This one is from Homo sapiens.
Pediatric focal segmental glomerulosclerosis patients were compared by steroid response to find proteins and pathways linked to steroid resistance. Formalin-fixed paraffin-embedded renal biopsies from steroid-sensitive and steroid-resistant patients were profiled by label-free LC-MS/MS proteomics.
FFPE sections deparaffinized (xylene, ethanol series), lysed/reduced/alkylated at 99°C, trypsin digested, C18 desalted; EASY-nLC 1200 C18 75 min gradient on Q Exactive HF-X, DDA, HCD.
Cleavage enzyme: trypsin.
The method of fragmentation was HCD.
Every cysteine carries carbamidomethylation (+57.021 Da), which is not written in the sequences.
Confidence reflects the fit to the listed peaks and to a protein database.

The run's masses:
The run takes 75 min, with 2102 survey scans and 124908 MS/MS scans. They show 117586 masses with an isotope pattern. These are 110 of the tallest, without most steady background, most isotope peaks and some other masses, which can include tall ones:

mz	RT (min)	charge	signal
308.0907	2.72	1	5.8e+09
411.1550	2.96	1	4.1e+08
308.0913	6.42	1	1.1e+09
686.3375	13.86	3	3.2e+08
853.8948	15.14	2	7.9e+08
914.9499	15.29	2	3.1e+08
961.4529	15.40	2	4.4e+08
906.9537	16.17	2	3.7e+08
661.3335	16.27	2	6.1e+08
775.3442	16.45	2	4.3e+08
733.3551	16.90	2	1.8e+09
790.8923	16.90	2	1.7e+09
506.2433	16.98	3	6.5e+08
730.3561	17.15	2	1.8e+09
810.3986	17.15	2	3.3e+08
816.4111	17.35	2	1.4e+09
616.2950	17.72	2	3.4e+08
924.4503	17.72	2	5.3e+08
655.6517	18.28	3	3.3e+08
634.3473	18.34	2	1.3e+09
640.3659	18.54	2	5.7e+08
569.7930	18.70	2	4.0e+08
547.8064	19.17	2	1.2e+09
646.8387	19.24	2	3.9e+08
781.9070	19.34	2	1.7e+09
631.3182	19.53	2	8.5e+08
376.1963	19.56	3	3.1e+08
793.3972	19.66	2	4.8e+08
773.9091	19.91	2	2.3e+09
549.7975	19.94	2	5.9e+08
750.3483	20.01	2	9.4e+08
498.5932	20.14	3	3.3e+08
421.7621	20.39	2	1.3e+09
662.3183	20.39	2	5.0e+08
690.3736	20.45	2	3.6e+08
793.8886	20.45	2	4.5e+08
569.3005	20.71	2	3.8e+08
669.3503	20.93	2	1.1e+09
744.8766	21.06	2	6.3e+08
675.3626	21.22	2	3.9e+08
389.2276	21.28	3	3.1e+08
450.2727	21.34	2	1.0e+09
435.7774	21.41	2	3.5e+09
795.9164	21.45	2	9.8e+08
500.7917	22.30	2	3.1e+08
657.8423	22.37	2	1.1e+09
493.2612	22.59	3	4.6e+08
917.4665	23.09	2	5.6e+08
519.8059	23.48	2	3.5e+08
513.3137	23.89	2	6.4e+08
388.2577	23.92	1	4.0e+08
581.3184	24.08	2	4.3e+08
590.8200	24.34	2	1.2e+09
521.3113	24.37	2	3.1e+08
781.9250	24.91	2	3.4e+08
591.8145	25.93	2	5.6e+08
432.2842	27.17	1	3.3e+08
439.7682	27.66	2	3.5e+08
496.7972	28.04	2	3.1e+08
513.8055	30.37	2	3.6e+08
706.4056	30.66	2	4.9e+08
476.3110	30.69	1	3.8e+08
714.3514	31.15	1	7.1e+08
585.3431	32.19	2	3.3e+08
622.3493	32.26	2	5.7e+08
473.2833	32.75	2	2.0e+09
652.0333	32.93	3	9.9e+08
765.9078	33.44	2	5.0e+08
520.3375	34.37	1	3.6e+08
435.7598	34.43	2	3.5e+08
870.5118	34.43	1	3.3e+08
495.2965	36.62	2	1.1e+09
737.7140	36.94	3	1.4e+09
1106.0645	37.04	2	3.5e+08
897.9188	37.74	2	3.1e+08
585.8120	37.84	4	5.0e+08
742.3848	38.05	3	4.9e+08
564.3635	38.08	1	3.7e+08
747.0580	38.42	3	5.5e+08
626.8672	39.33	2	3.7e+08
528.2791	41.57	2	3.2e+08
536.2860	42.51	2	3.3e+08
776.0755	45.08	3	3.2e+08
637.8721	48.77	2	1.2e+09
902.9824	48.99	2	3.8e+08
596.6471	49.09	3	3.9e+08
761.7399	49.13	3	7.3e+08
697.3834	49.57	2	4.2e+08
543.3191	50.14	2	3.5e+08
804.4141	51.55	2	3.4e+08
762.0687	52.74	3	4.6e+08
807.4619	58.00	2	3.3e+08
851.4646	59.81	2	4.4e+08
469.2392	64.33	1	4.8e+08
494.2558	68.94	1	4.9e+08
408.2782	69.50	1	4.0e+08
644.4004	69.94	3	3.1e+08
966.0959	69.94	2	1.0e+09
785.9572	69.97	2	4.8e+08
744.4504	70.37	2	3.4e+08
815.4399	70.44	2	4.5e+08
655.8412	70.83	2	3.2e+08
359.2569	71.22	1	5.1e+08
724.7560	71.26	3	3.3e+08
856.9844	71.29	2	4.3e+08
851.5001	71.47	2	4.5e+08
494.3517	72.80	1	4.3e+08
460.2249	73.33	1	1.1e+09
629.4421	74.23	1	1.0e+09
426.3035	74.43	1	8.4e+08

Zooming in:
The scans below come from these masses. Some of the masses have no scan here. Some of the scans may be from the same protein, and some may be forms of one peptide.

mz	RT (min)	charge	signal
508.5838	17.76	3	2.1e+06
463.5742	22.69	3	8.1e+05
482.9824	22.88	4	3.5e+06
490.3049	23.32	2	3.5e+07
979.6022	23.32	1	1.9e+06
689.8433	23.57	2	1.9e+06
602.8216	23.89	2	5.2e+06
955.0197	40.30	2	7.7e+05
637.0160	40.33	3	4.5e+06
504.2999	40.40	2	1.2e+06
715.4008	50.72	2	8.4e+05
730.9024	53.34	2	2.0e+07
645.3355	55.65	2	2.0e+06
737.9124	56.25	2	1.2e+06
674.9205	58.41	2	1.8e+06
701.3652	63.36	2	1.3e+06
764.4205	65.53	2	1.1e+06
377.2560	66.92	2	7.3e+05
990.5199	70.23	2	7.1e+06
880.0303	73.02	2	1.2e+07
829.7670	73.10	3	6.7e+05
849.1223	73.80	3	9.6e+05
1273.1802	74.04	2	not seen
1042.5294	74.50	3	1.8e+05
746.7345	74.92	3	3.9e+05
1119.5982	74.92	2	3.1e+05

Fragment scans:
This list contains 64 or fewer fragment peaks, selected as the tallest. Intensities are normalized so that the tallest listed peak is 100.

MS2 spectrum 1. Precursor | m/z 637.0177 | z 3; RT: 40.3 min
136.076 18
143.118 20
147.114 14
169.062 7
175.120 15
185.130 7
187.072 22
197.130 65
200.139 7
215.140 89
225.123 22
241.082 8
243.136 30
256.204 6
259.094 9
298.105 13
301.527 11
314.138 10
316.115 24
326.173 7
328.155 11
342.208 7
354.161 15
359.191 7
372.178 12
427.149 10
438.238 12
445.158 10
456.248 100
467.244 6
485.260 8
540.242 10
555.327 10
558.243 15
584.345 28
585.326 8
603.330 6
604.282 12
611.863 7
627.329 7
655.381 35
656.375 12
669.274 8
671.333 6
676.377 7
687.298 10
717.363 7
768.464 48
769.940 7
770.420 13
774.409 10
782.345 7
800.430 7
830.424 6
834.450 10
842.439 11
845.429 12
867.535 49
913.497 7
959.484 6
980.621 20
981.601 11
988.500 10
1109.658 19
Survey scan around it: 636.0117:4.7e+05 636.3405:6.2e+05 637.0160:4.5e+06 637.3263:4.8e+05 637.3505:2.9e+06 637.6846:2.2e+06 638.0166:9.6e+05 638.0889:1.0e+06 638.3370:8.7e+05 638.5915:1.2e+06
Best match: EIEGEEIEIVLAKPPDK - 99%
Source protein: Heterogeneous nuclear ribonucleoprotein R (HNRNPR, O43390)
Peaks accounted for: y_1 = 147.114; int EG-H2O = 169.062; int LA = 185.130; int EG = 187.072; int AK = 200.139; a_2 = 215.140; b_2-H2O = 225.123; int EE-H2O = 241.082; b_2 = 243.136; int EE = 259.094; int EGE-H2O = 298.105; int EGE = 316.115; y_3 = 359.191; b_3 = 372.178; y_4-H2O = 438.238; int EGEE = 445.158; y_4 = 456.248; int EIEI = 485.260; y_10^2+ = 555.327; b_5 = 558.243; y_5 = 584.345; y_6 = 655.381; b_6-H2O = 669.274; y_7 = 768.464; y_8 = 867.535; y_9 = 980.621; y_10 = 1109.658

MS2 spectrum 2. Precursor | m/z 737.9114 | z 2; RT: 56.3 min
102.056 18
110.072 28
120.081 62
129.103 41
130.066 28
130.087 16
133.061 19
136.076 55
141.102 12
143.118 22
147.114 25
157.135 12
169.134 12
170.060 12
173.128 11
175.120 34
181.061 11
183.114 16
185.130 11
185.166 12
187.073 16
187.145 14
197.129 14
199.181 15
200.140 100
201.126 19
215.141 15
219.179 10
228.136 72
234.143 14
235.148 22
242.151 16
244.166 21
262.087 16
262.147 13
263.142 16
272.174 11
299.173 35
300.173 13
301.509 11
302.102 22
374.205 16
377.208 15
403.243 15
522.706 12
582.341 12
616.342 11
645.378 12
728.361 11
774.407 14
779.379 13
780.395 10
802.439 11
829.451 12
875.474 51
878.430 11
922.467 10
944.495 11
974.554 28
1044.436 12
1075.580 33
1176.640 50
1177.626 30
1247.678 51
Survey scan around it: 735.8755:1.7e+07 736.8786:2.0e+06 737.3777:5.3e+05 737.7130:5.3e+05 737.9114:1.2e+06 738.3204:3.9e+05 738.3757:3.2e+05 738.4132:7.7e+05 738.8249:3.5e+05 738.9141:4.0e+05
Best match: NLATTVTEEILE[Methyl]K - 40%; NLATTVTEE[Methyl]ILEK - 40%; NLATTVTE[Methyl]EILEK - 5%
Source protein: Heterogeneous nuclear ribonucleoprotein R (HNRNPR, O43390)
Peaks accounted for under the best match: imm(E) = 102.056; y_1-H2O = 129.103; y_1-NH3 = 130.087; y_1 = 147.114; a_2 = 200.140; b_2 = 228.136; b_3 = 299.173; y_5 = 645.378; y_7 = 875.474; y_8 = 974.554; y_9 = 1075.580; y_10 = 1176.640; y_11 = 1247.678

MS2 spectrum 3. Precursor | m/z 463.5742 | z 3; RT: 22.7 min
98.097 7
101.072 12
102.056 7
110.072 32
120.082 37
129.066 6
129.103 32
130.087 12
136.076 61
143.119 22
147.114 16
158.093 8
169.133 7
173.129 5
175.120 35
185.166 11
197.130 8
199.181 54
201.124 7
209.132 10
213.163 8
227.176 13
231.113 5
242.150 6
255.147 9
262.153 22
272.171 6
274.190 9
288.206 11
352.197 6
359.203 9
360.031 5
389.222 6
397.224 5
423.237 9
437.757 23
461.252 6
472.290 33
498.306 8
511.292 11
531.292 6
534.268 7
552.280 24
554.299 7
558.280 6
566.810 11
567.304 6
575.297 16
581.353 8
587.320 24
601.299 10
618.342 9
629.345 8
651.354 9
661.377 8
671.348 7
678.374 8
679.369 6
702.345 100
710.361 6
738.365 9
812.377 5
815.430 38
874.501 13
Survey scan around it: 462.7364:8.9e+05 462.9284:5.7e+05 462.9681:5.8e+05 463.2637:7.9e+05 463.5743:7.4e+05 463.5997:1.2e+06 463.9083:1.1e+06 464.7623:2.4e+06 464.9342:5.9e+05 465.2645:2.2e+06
Best match: K[Methyl]GNFNYVEFTR - 85%
Source protein: Myosin regulatory light polypeptide 9 (MYL9, P24844)
Peaks accounted for: imm(E) = 102.056; imm(F) = 120.082; imm(Y) = 136.076; y_1-NH3 = 158.093; y_1 = 175.120; y_3 = 423.237; b_4 = 461.252; y_4-H2O = 534.268; y_4 = 552.280; b_5 = 575.297; y_5 = 651.354; a_6 = 710.361; b_6 = 738.365

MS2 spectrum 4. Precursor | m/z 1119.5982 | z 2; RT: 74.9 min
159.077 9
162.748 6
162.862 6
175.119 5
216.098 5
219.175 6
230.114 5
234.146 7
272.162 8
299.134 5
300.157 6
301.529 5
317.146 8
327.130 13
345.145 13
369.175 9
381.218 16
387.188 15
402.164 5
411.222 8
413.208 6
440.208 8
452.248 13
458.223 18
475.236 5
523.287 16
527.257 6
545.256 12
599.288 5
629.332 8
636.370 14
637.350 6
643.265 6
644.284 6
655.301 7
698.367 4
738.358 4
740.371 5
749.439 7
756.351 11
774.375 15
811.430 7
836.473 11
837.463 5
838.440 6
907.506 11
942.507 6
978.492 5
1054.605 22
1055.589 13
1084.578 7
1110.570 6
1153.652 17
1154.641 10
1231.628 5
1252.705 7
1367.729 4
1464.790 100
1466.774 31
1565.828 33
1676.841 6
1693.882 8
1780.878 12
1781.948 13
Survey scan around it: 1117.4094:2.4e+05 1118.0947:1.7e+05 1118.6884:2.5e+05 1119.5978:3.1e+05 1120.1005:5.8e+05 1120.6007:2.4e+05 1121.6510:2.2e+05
Best match: SAIDASQTPDVVFASILAAFSK - 99%
Source protein: Adenylate kinase 2, mitochondrial (AK2, P54819)
Peaks accounted for: b_2 = 159.077; int SQ = 216.098; int QT = 230.114; y_2 = 234.146; b_3 = 272.162; int SQT-H2O = 299.134; int AID = 300.157; int SQT = 317.146; b_4-H2O = 369.175; y_3 = 381.218; b_4 = 387.188; int DASQ = 402.164; int PDVV = 411.222; b_5-H2O = 440.208; y_4 = 452.248; b_5 = 458.223; y_5 = 523.287; b_6 = 545.256; int PDVVFA = 629.332; y_6 = 636.370; b_7-H2O = 655.301; b_8-H2O = 756.351; b_8 = 774.375; y_8 = 836.473; y_16-H2O^2+ = 838.440; y_10 = 1054.605; precursor-H2O^2+ = 1110.570; y_11 = 1153.652; y_12 = 1252.705; y_14 = 1464.790; y_15 = 1565.828

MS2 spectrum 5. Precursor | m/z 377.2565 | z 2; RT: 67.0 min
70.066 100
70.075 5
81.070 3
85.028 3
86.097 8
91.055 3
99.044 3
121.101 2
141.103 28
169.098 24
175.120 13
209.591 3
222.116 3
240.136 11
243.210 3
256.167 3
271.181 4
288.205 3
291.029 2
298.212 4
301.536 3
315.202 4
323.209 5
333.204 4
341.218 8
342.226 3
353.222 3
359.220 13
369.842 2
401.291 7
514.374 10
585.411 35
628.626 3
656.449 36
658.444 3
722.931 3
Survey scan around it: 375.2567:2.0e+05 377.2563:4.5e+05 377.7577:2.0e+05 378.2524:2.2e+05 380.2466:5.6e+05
Best match: PAALILR - 50%; PAALLLR - 50%
Source protein: COMM domain-containing protein 10 (COMMD10, Q9Y6G5) (or a close relative)
Peaks accounted for under the best match: imm(P) = 70.066; imm(L/I) = 86.097; a_2 = 141.103; b_2 = 169.098; y_1 = 175.120; b_3 = 240.136; int AAL = 256.167; y_2-NH3 = 271.181; y_2 = 288.205; int ALI = 298.212; b_4 = 353.222; y_3 = 401.291; y_4 = 514.374; y_5 = 585.411; y_6 = 656.449

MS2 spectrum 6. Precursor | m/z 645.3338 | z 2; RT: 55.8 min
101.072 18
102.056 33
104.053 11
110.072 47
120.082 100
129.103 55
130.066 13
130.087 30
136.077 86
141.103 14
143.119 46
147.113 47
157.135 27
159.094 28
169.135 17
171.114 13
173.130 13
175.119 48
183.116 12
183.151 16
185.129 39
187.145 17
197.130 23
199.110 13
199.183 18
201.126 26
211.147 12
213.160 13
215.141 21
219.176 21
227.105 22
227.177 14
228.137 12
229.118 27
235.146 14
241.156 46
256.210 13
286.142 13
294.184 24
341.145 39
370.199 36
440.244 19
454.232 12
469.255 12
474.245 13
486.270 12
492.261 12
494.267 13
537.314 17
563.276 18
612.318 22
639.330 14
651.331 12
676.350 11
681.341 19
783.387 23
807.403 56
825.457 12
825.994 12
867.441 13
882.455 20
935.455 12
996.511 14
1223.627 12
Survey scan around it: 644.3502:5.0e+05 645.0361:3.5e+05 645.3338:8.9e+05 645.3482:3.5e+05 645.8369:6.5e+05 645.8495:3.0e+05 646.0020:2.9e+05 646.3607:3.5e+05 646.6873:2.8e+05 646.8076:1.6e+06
Best match: [Formyl]-LVNHFVEEFK - 75%
Source protein: Heat shock 70 kDa protein 1A (HSPA1A, P0DMV8), if the peptide is right
Peaks accounted for: imm(E) = 102.056; imm(H) = 110.072; imm(F) = 120.082; y_1-H2O = 129.103; y_1-NH3 = 130.087; y_1 = 147.113; a_2 = 213.160; b_2 = 241.156; y_2 = 294.184; b_4-H2O = 474.245; b_4 = 492.261; b_9-H2O^2+ = 563.276; b_5 = 639.330; y_5 = 651.331; b_7 = 867.441; y_7 = 935.455

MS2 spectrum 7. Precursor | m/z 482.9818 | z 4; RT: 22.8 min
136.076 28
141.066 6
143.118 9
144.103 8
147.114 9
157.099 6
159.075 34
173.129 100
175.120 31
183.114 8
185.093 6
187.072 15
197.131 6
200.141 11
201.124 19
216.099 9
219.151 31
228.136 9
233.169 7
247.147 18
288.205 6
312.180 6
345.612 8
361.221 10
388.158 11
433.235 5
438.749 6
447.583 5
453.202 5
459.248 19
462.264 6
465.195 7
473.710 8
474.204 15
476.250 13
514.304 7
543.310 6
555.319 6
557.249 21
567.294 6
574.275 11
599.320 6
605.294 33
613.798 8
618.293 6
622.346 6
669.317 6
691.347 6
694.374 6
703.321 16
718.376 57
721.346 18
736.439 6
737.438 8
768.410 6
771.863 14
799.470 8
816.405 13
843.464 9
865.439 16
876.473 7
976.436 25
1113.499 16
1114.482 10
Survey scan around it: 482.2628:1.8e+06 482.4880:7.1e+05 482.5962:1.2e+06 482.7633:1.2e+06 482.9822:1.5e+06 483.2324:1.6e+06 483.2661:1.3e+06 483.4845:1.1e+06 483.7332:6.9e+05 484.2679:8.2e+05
Best match: TVDATSQIHCIEDFHR - 99%
Source protein: Thyroid receptor-interacting protein 6 (TRIP6, Q15654)
Peaks accounted for: a_2 = 173.129; y_1 = 175.120; b_2-H2O = 183.114; int DA = 187.072; b_2 = 201.124; int SQ = 216.099; y_2 = 312.180; y_3 = 459.248; b_10^2+ = 557.249; y_4 = 574.275; b_11^2+ = 613.798; b_12-H2O^2+ = 669.317; b_7 = 703.321; y_11^2+ = 721.346; y_12^2+ = 771.863; b_8 = 816.405; y_7 = 976.436; b_10 = 1113.499

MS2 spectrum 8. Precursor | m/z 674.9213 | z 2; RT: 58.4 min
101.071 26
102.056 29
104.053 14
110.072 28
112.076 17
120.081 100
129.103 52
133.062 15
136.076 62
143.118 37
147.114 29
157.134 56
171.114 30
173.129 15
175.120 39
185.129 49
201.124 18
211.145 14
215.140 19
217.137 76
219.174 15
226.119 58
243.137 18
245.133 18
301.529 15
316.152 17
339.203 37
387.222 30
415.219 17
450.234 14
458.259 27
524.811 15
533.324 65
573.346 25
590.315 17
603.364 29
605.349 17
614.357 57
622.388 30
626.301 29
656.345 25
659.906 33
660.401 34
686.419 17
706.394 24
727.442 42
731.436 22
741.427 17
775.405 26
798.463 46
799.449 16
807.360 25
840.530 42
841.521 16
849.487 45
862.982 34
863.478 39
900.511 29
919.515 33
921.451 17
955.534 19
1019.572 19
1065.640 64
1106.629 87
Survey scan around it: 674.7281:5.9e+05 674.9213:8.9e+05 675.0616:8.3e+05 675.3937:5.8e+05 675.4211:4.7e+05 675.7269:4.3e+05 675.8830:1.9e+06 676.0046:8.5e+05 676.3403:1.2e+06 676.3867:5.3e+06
Best match: GLLPQLLGVAPE[Methyl]K - 90%
Source protein: Electrogenic aspartate/glutamate antiporter SLC25A13, mitochondrial (SLC25A13, Q9UJS0) (or a close relative)
Peaks accounted for: imm(Q) = 101.071; y_1-H2O = 129.103; a_2 = 143.118; y_1 = 147.114; b_2 = 171.114; int LPQ = 339.203; y_10-NH3^2+ = 524.811; y_10^2+ = 533.324; y_6 = 614.357; y_7 = 727.442; y_8 = 840.530; y_10 = 1065.640

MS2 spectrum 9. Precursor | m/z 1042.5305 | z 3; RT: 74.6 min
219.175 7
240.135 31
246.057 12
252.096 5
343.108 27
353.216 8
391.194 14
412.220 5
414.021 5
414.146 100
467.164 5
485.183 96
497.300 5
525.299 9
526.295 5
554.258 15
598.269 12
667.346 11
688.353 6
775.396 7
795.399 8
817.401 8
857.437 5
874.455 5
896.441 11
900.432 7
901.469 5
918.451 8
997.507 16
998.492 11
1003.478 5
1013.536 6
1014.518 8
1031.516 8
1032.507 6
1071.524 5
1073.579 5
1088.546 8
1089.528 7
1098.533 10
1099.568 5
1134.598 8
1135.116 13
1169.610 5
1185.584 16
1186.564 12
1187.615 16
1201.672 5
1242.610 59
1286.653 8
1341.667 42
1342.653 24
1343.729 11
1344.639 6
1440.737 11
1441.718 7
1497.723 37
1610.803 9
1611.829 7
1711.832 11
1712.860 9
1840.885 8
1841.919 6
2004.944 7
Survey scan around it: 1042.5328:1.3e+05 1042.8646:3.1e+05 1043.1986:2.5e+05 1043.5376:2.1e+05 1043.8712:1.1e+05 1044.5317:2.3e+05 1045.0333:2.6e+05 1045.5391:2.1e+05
Best match: [Formyl]-GCPAALPLSNLYETLGVVGSTTTQLYTDR - 90%
Source protein: Transforming growth factor-beta-induced protein ig-h3 (TGFBI, Q15582)
Peaks accounted for: int PAA = 240.135; b_2 = 246.057; b_3 = 343.108; y_3 = 391.194; int PLSN = 412.220; b_4 = 414.146; b_5-H2O = 467.164; b_5 = 485.183; y_4 = 554.258; b_6 = 598.269; y_5 = 667.346; y_6 = 795.399; y_7 = 896.441; y_8 = 997.507; y_9 = 1098.533; y_10 = 1185.584; y_11 = 1242.610; y_12 = 1341.667; y_13 = 1440.737; b_14-H2O = 1497.723; b_15-H2O = 1610.803

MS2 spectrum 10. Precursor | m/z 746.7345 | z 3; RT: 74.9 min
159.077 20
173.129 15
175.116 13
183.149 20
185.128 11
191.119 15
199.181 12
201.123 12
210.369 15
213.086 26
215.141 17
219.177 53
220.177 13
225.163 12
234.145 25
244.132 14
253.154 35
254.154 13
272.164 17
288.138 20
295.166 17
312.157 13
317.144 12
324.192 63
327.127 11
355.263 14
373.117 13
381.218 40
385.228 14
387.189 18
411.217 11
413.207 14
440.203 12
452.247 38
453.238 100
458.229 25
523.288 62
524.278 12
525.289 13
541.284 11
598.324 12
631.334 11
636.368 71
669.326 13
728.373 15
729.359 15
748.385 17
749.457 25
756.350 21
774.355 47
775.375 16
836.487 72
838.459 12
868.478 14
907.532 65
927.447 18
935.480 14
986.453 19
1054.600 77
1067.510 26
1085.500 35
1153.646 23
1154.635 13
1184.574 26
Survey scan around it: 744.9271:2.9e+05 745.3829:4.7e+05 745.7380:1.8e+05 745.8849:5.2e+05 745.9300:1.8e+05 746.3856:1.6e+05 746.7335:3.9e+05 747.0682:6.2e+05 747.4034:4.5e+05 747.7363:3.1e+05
Same neutral mass as scan 4, in a different charge state and at about the same time. Recurring here: scan 4's y_2, y_3, y_4, y_5, y_6, y_8, y_10 and y_11.
Best match: SAIDASQTPDVVFASILAAFSK - 99%
Source protein: Adenylate kinase 2, mitochondrial (AK2, P54819)
Peaks accounted for: b_2 = 159.077; int SI-CO = 173.129; int AI = 185.128; int SI = 201.123; int PD = 213.086; y_2 = 234.145; b_3-H2O = 254.154; b_3 = 272.164; int PDV = 312.157; int SQT = 317.144; y_3 = 381.218; b_4 = 387.189; int TPDV = 413.207; y_4 = 452.247; b_5 = 458.229; y_5 = 523.288; y_6 = 636.368; y_7 = 749.457; b_8-H2O = 756.350; b_8 = 774.355; y_8 = 836.487; y_16-H2O^2+ = 838.459; y_9 = 907.532; b_10 = 986.453; y_10 = 1054.600; b_11-H2O = 1067.510; b_11 = 1085.500; y_11 = 1153.646; b_12 = 1184.574

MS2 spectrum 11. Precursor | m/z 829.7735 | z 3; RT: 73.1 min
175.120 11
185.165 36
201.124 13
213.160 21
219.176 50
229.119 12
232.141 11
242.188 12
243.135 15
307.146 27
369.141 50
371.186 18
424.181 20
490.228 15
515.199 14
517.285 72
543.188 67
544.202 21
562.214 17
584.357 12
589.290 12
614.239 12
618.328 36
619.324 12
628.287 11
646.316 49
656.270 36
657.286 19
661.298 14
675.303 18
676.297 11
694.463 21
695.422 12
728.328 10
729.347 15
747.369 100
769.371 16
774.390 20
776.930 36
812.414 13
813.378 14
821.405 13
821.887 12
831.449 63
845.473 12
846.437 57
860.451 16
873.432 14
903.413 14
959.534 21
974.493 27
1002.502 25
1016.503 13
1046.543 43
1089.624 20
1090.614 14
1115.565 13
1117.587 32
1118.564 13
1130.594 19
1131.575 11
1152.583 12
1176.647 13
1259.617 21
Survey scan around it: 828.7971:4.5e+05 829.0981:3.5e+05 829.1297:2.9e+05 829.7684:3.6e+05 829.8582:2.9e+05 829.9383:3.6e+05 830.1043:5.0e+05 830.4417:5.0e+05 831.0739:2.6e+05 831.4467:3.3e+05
Best match: LVSDEMVVELIEK[Formyl]NLETPLCK - 90%
Source protein: Adenylate kinase 2, mitochondrial (AK2, P54819)
Peaks accounted for: a_2 = 185.165; b_2 = 213.160; y_2 = 307.146; y_4 = 517.285; y_5 = 618.328; b_6-H2O = 657.286; b_6 = 675.303; y_6-H2O = 729.347; y_6 = 747.369; y_7 = 860.451; b_8 = 873.432; y_8 = 974.493; b_10 = 1115.565; y_9 = 1130.594; y_10 = 1259.617

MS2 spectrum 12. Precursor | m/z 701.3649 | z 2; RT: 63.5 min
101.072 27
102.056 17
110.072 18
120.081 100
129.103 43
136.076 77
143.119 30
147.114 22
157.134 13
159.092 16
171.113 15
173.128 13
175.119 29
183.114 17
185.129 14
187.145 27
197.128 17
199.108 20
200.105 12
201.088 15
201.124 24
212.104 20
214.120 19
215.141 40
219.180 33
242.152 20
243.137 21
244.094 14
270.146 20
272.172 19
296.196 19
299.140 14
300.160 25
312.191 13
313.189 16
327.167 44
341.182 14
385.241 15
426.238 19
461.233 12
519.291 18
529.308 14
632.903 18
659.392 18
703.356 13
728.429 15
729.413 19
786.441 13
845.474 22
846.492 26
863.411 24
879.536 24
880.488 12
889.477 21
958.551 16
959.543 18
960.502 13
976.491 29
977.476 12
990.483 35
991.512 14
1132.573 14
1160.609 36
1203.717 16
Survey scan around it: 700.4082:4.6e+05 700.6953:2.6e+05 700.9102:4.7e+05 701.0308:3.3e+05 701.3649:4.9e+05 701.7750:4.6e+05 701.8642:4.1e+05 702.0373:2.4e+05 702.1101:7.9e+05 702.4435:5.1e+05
Best match: [Formyl]-VAAGVLCELAQDK - 90%
Source protein: Junction plakoglobin (JUP, P14923) (or a close relative)
Peaks accounted for: imm(Q) = 101.072; imm(E) = 102.056; y_1-H2O = 129.103; y_1 = 147.114; a_2 = 171.113; b_2 = 199.108; a_3 = 242.152; b_3 = 270.146; b_4 = 327.167; b_5 = 426.238; y_4 = 461.233; y_6 = 703.356; y_8 = 976.491; y_10 = 1132.573

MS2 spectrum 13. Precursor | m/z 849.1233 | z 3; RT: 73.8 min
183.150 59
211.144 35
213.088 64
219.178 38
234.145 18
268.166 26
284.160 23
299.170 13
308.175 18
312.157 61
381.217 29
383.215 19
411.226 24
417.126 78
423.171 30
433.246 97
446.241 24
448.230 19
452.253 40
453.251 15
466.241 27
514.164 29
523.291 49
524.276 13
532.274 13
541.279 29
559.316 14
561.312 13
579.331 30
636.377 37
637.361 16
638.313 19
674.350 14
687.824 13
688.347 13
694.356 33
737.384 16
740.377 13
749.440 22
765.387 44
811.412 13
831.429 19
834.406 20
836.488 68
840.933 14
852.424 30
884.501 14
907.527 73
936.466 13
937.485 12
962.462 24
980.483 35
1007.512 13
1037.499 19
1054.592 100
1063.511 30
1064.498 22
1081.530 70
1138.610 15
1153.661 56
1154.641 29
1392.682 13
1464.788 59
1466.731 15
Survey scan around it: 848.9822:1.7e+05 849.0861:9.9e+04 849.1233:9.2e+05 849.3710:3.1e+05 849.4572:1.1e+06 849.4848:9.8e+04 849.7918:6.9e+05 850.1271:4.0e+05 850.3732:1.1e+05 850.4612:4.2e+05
Against scan 4, this peptide measures about 307.17 Da heavier. Recurring here: that scan's y_3, y_4, y_5, y_6, y_8, y_10, y_11 and y_14. Shifted by that mass: scan 4's b_2 to 466.241 (b_5 here), b_3 to 579.331 (b_6 here), b_4 to 694.356 (b_7 here), b_5 to 765.387 (b_8 here), b_6 to 852.424 (b_9 here).
Best match: GIHSAIDASQTPDVVFASILAAFSK - 99%
Source protein: Adenylate kinase 2, mitochondrial (AK2, P54819)
Peaks accounted for: int PD = 213.088; y_2 = 234.145; b_3 = 308.175; int PDV = 312.157; y_3 = 381.217; int PDVV = 411.226; b_5-H2O = 448.230; y_4 = 452.253; b_5 = 466.241; y_5 = 523.291; b_6-H2O = 561.312; b_6 = 579.331; y_6 = 636.377; b_13-H2O^2+ = 638.313; b_14-H2O^2+ = 687.824; b_7 = 694.356; b_15-H2O^2+ = 737.384; b_8 = 765.387; b_16-NH3^2+ = 811.412; b_9-H2O = 834.406; y_8 = 836.488; b_9 = 852.424; y_9 = 907.527; b_10-H2O = 962.462; b_10 = 980.483; y_10 = 1054.592; b_11-H2O = 1063.511; b_11-NH3 = 1064.498; b_11 = 1081.530; y_11 = 1153.661; b_14 = 1392.682; y_14 = 1464.788

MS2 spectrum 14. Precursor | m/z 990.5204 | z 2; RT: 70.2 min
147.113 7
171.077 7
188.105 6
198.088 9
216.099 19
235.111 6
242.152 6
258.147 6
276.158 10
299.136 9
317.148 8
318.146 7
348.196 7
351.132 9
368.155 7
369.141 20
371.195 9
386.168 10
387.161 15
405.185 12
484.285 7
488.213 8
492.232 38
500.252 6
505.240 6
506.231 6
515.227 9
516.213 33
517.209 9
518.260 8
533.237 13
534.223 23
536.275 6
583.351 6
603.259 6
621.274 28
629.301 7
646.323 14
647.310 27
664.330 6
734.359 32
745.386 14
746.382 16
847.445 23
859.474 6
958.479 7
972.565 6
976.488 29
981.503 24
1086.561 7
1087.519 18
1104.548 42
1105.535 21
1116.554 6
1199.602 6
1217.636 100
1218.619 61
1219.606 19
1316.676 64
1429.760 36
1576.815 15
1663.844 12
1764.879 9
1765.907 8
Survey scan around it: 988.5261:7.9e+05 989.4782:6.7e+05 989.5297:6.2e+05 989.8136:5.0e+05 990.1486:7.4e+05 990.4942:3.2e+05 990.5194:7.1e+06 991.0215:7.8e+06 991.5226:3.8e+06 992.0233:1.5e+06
Best match: QSTSFLVLQEILESEEK - 99%
Source protein: PDZ and LIM domain protein 1 (PDLIM1, O00151)
Peaks accounted for: y_1 = 147.113; a_2 = 188.105; b_2-H2O = 198.088; b_2 = 216.099; int SF = 235.111; int LQ = 242.152; y_2-H2O = 258.147; y_2 = 276.158; b_3-H2O = 299.136; b_3 = 317.148; int LQE = 371.195; b_4-H2O = 386.168; y_4 = 492.232; b_5-H2O = 533.237; b_5-NH3 = 534.223; y_5-H2O = 603.259; y_5 = 621.274; b_6-H2O = 646.323; b_6-NH3 = 647.310; b_6 = 664.330; y_6 = 734.359; b_7-H2O = 745.386; b_7-NH3 = 746.382; y_7 = 847.445; y_8-H2O = 958.479; y_8 = 976.488; precursor-H2O^2+ = 981.503; y_9-NH3 = 1087.519; y_9 = 1104.548; b_10-NH3 = 1116.554; y_10 = 1217.636

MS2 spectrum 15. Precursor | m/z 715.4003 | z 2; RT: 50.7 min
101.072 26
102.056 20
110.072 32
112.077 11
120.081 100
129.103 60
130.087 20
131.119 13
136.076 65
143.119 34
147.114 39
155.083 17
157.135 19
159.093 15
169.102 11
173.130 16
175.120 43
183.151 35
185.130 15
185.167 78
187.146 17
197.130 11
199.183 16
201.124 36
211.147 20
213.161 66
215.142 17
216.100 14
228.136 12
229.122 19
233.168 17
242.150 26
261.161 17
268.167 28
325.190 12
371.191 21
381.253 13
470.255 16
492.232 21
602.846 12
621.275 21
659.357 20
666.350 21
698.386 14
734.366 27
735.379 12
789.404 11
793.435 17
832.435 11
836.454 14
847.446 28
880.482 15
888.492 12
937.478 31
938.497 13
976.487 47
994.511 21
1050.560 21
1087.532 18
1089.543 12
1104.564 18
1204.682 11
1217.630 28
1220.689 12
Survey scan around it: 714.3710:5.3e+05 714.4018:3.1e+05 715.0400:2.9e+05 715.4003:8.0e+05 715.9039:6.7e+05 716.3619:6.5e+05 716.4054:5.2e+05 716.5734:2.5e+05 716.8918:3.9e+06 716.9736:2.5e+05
Compared with scan 14, the neutral mass is about 550.24 Da lighter. The peaks in common include that scan's y_1, y_4, y_5, y_6, y_7, y_8, y_9 and y_10.
Best match: LVLQEILESEEK - 99%
Source protein: PDZ and LIM domain protein 1 (PDLIM1, O00151)
Peaks accounted for: imm(Q) = 101.072; imm(E) = 102.056; y_1-H2O = 129.103; y_1-NH3 = 130.087; y_1 = 147.114; a_2 = 185.167; b_2 = 213.161; y_4 = 492.232; y_5 = 621.275; y_6 = 734.366; y_7 = 847.446; y_8 = 976.487; y_9-NH3 = 1087.532; y_9 = 1104.564; y_10 = 1217.630

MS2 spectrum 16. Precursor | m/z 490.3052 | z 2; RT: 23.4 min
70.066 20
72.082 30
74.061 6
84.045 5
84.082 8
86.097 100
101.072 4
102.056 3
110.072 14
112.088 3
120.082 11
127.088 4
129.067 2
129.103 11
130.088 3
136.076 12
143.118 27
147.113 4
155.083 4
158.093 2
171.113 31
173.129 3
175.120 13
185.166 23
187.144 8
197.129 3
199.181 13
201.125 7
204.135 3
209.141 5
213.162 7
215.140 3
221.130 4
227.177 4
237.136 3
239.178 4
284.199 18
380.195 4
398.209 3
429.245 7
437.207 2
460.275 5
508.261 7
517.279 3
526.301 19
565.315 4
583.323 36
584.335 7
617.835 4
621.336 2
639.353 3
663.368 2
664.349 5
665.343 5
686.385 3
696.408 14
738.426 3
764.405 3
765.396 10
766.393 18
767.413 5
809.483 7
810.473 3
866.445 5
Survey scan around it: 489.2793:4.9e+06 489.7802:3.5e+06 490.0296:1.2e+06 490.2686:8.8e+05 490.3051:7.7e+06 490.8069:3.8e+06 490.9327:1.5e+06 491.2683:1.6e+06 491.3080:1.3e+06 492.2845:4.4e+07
Best match: AVLLGPPGAGK - 99%
Source protein: Adenylate kinase 2, mitochondrial (AK2, P54819)
Peaks accounted for: imm(P) = 70.066; imm(V) = 72.082; imm(K-NH3) = 84.082; imm(L/I) = 86.097; int GA-CO = 101.072; int GP-CO = 127.088; int GA = 129.067; y_1-H2O = 129.103; y_1-NH3 = 130.088; a_2 = 143.118; y_1 = 147.113; int GP = 155.083; b_2 = 171.113; int VL-CO = 185.166; int LL-CO = 199.181; y_2 = 204.135; int VL = 213.162; int LL = 227.177; b_3 = 284.199; int PPGAG = 380.195; y_5 = 429.245; y_6 = 526.301; y_7 = 583.323; y_8 = 696.408

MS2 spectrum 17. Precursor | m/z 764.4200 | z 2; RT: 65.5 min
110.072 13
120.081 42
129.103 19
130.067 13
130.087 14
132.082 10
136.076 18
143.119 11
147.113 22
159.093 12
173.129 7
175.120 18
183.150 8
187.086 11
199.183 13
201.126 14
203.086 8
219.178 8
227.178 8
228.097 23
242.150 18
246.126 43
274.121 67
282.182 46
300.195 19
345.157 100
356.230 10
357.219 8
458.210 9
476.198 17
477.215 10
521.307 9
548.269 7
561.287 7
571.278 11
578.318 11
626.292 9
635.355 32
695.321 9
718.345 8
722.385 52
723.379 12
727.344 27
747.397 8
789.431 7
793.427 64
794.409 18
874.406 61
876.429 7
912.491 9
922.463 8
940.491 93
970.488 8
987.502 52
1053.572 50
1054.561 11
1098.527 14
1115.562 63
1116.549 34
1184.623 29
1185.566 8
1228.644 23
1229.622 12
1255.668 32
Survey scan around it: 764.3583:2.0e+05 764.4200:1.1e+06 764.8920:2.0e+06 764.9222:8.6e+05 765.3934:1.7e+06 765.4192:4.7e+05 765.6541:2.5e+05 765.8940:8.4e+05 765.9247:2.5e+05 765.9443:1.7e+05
Best match: VSIIQLFTNSSYR - 99%
Source protein: Solute carrier family 2, facilitated glucose transporter member 2 (SLC2A2, P11168)
Peaks accounted for: imm(F) = 120.081; imm(Y) = 136.076; y_1 = 175.120; b_3-H2O = 282.182; b_3 = 300.195; y_5 = 626.292; y_6 = 727.344; y_7 = 874.406; y_8-NH3 = 970.488; y_8 = 987.502; y_9-NH3 = 1098.527; y_9 = 1115.562; y_10 = 1228.644
Probably mixed in: SWAMLFASGGFQVK (2+), giving y_1 = 147.113; b_2 = 274.121; b_3 = 345.157; b_4 = 476.198; y_6 = 635.355; y_7 = 722.385; y_8 = 793.427; y_11 = 1184.623; y_12 = 1255.668

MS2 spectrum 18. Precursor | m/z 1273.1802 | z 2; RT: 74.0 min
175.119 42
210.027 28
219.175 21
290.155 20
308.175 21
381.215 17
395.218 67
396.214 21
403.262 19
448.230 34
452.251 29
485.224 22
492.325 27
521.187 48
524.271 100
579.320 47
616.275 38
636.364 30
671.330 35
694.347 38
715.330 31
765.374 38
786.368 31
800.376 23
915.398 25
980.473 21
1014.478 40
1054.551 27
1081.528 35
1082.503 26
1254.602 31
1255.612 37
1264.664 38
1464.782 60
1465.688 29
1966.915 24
Same neutral mass as scan 13, at another charge and at about the same time. The peaks in common include that scan's b_7, b_8, b_10, b_11, y_3, y_4, y_6 and y_14.
Best match: GIHSAIDASQTPDVVFASILAAFSK - 90%
Source protein: Adenylate kinase 2, mitochondrial (AK2, P54819)
Peaks accounted for: b_3-H2O = 290.155; b_3 = 308.175; y_3 = 381.215; b_5-H2O = 448.230; y_4 = 452.251; b_6 = 579.320; y_6 = 636.364; b_7 = 694.347; b_8 = 765.374; b_10 = 980.473; b_11 = 1081.528; precursor-NH3^2+ = 1264.664; y_14 = 1464.782

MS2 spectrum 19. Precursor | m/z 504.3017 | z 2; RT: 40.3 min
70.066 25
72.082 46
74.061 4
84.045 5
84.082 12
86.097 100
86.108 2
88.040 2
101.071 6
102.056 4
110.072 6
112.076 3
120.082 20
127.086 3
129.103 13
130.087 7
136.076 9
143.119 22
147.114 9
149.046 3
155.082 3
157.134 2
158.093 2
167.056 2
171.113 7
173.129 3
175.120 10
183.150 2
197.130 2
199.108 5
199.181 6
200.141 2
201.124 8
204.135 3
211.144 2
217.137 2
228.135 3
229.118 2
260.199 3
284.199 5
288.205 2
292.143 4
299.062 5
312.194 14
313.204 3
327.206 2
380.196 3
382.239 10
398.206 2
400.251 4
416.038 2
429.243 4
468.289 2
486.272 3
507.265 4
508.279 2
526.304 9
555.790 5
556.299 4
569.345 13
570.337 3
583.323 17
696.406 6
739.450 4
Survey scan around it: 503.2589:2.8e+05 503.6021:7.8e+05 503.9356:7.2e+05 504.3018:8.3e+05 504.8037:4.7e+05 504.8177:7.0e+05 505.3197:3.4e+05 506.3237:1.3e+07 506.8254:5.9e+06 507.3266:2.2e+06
Relative to scan 16, the neutral mass is about 27.99 Da heavier. Recurring here: that scan's y_1, y_2, y_5, y_6, y_7 and y_8. Shifted by that mass: that scan's b_2 to 199.108, b_3 to 312.194.
Best match: [Formyl]-AVLLGPPGAGK - 85%
Source protein: Adenylate kinase 2, mitochondrial (AK2, P54819)
Peaks accounted for: imm(P) = 70.066; imm(V) = 72.082; imm(K-NH3) = 84.082; imm(L/I) = 86.097; int GP-CO = 127.086; y_1-H2O = 129.103; y_1-NH3 = 130.087; y_1 = 147.114; int GP = 155.082; a_2 = 171.113; b_2 = 199.108; y_2 = 204.135; a_3 = 284.199; b_3 = 312.194; int PPGAG = 380.196; y_5 = 429.243; y_6 = 526.304; y_7 = 583.323; y_8 = 696.406

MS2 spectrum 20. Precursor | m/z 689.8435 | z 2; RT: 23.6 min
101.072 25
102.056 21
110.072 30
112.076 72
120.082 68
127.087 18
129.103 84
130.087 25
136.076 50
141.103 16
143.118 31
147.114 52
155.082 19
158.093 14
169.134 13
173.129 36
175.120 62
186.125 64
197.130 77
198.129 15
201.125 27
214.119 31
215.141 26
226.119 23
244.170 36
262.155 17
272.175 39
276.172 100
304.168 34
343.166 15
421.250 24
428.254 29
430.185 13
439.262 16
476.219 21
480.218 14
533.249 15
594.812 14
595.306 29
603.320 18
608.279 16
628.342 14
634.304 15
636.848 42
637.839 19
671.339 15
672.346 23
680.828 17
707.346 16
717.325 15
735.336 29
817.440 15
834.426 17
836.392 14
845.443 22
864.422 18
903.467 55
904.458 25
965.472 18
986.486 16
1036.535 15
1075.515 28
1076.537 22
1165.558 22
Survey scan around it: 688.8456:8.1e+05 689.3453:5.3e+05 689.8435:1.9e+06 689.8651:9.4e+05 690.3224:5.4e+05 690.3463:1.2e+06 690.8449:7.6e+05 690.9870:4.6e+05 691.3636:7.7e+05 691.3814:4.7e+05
Best match: K[Formyl]FGDPVVQSDMK - 90%
Source protein: Heat shock 70 kDa protein 1A (HSPA1A, P0DMV8)
Peaks accounted for: imm(Q) = 101.072; imm(F) = 120.082; a_1 = 129.103; y_1-NH3 = 130.087; y_1 = 147.114; a_2 = 276.172; b_2 = 304.168; b_4 = 476.219; y_4 = 480.218; y_5 = 608.279; b_6 = 672.346; precursor-H2O^2+ = 680.828; y_6 = 707.346; y_8 = 903.467; b_9 = 986.486; y_10 = 1075.515

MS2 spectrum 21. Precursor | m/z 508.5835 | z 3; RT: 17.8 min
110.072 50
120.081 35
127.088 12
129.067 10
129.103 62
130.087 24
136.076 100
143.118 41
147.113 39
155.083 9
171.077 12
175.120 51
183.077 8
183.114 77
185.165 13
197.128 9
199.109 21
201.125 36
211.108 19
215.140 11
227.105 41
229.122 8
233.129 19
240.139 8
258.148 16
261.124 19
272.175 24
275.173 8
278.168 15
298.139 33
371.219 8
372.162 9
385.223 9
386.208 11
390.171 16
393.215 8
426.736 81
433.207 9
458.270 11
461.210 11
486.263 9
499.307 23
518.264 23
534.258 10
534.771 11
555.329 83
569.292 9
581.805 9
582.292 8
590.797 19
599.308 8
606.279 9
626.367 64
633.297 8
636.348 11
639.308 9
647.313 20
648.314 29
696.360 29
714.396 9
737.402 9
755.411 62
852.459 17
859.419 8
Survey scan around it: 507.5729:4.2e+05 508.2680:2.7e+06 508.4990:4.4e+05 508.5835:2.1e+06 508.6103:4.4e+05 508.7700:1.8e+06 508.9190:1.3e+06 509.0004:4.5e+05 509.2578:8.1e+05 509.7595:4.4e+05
Best match: EVDLK[Methyl]DYEDQQK - 70%; EVDLKD[Methyl]YEDQQK - 20%
Source protein: Fibrinogen alpha chain (FGA, P02671)
Peaks accounted for under the best match: y_1-H2O = 129.103; y_1-NH3 = 130.087; imm(Y) = 136.076; y_1 = 147.113; a_2 = 201.125; b_2-H2O = 211.108; b_2 = 229.122; y_2-NH3 = 258.148; y_2 = 275.173; y_3-H2O = 385.223; y_3-NH3 = 386.208; y_4 = 518.264; y_8^2+ = 534.258; y_9-H2O^2+ = 581.805; y_9-NH3^2+ = 582.292; y_9^2+ = 590.797; y_10-H2O^2+ = 639.308; y_5 = 647.313; y_10^2+ = 648.314; b_6-H2O = 696.360; b_7-H2O = 859.419

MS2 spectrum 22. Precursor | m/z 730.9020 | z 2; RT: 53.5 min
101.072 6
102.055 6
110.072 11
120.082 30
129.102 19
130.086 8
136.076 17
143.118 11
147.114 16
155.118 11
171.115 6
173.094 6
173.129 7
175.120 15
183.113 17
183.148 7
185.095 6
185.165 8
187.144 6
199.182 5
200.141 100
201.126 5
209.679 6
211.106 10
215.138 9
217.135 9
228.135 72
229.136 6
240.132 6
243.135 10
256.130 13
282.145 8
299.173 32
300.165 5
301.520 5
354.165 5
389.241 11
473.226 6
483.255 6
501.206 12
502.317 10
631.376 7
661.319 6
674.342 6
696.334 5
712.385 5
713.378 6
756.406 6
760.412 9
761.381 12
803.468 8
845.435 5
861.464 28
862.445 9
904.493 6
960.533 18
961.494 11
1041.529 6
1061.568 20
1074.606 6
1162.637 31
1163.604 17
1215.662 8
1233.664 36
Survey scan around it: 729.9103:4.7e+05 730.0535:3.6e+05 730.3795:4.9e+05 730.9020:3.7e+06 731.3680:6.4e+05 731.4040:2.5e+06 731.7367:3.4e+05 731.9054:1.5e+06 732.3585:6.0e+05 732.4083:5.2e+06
Best match: NLATTVTEEILEK - 99%
Source protein: Heterogeneous nuclear ribonucleoprotein R (HNRNPR, O43390)
Peaks accounted for: imm(E) = 102.055; y_1-H2O = 129.102; y_1-NH3 = 130.086; y_1 = 147.114; int AT = 173.094; int TV-CO = 173.129; int TV-H2O = 183.113; a_2 = 200.141; int TV = 201.126; b_2-NH3 = 211.106; int EI-CO = 215.138; b_2 = 228.135; b_2 isotope = 229.136; int EI = 243.135; b_3-NH3 = 282.145; b_3 = 299.173; y_3 = 389.241; int TEEI = 473.226; b_5-H2O = 483.255; y_4 = 502.317; y_5 = 631.376; y_6 = 760.412; y_7 = 861.464; y_8 = 960.533; y_9 = 1061.568; y_10 = 1162.637; y_11-H2O = 1215.662; y_11 = 1233.664

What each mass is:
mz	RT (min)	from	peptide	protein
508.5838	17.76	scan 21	EVDLK[Methyl]DYEDQQK (site uncertain)	FGA
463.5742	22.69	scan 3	K[Methyl]GNFNYVEFTR	MYL9
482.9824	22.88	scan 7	TVDATSQIHCIEDFHR	TRIP6
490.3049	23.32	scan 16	AVLLGPPGAGK	AK2
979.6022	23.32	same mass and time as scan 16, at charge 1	AVLLGPPGAGK	AK2
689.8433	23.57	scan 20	K[Formyl]FGDPVVQSDMK	HSPA1A
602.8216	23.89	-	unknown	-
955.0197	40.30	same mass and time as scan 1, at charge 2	EIEGEEIEIVLAKPPDK	HNRNPR
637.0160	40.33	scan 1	EIEGEEIEIVLAKPPDK	HNRNPR
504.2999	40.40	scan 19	[Formyl]-AVLLGPPGAGK	AK2
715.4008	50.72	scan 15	LVLQEILESEEK	PDLIM1
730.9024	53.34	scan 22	NLATTVTEEILEK	HNRNPR
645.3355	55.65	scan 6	[Formyl]-LVNHFVEEFK (uncertain)	HSPA1A, if the peptide is right
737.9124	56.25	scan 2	NLATTVTEEILE[Methyl]K (site uncertain)	HNRNPR
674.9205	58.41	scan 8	GLLPQLLGVAPE[Methyl]K	SLC25A13 (or a close relative)
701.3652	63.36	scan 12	[Formyl]-VAAGVLCELAQDK	JUP (or a close relative)
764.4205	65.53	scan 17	VSIIQLFTNSSYR	SLC2A2
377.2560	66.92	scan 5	PAALILR (I or L uncertain)	COMMD10 (or a close relative)
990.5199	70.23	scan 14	QSTSFLVLQEILESEEK	PDLIM1
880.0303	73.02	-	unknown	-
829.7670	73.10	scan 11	LVSDEMVVELIEK[Formyl]NLETPLCK	AK2
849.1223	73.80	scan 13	GIHSAIDASQTPDVVFASILAAFSK	AK2
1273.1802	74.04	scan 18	GIHSAIDASQTPDVVFASILAAFSK	AK2
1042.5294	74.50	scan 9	[Formyl]-GCPAALPLSNLYETLGVVGSTTTQLYTDR	TGFBI
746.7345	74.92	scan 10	SAIDASQTPDVVFASILAAFSK	AK2
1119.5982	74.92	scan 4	SAIDASQTPDVVFASILAAFSK	AK2

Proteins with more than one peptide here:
- Scans 1, 2 and 22: 2 peptides of Heterogeneous nuclear ribonucleoprotein R (HNRNPR, O43390). These scans cover residues 347-359 and 398-414 of its 633 residues.
- Scans 4, 10, 11, 13, 16, 18 and 19: 4 peptides of Adenylate kinase 2, mitochondrial (AK2, P54819). These scans cover residues 18-28, 73-93 and 205-229 of its 239 residues.
- Scans 14 and 15: 2 peptides of PDZ and LIM domain protein 1 (PDLIM1, O00151). These scans cover residues 212-228 of its 329 residues.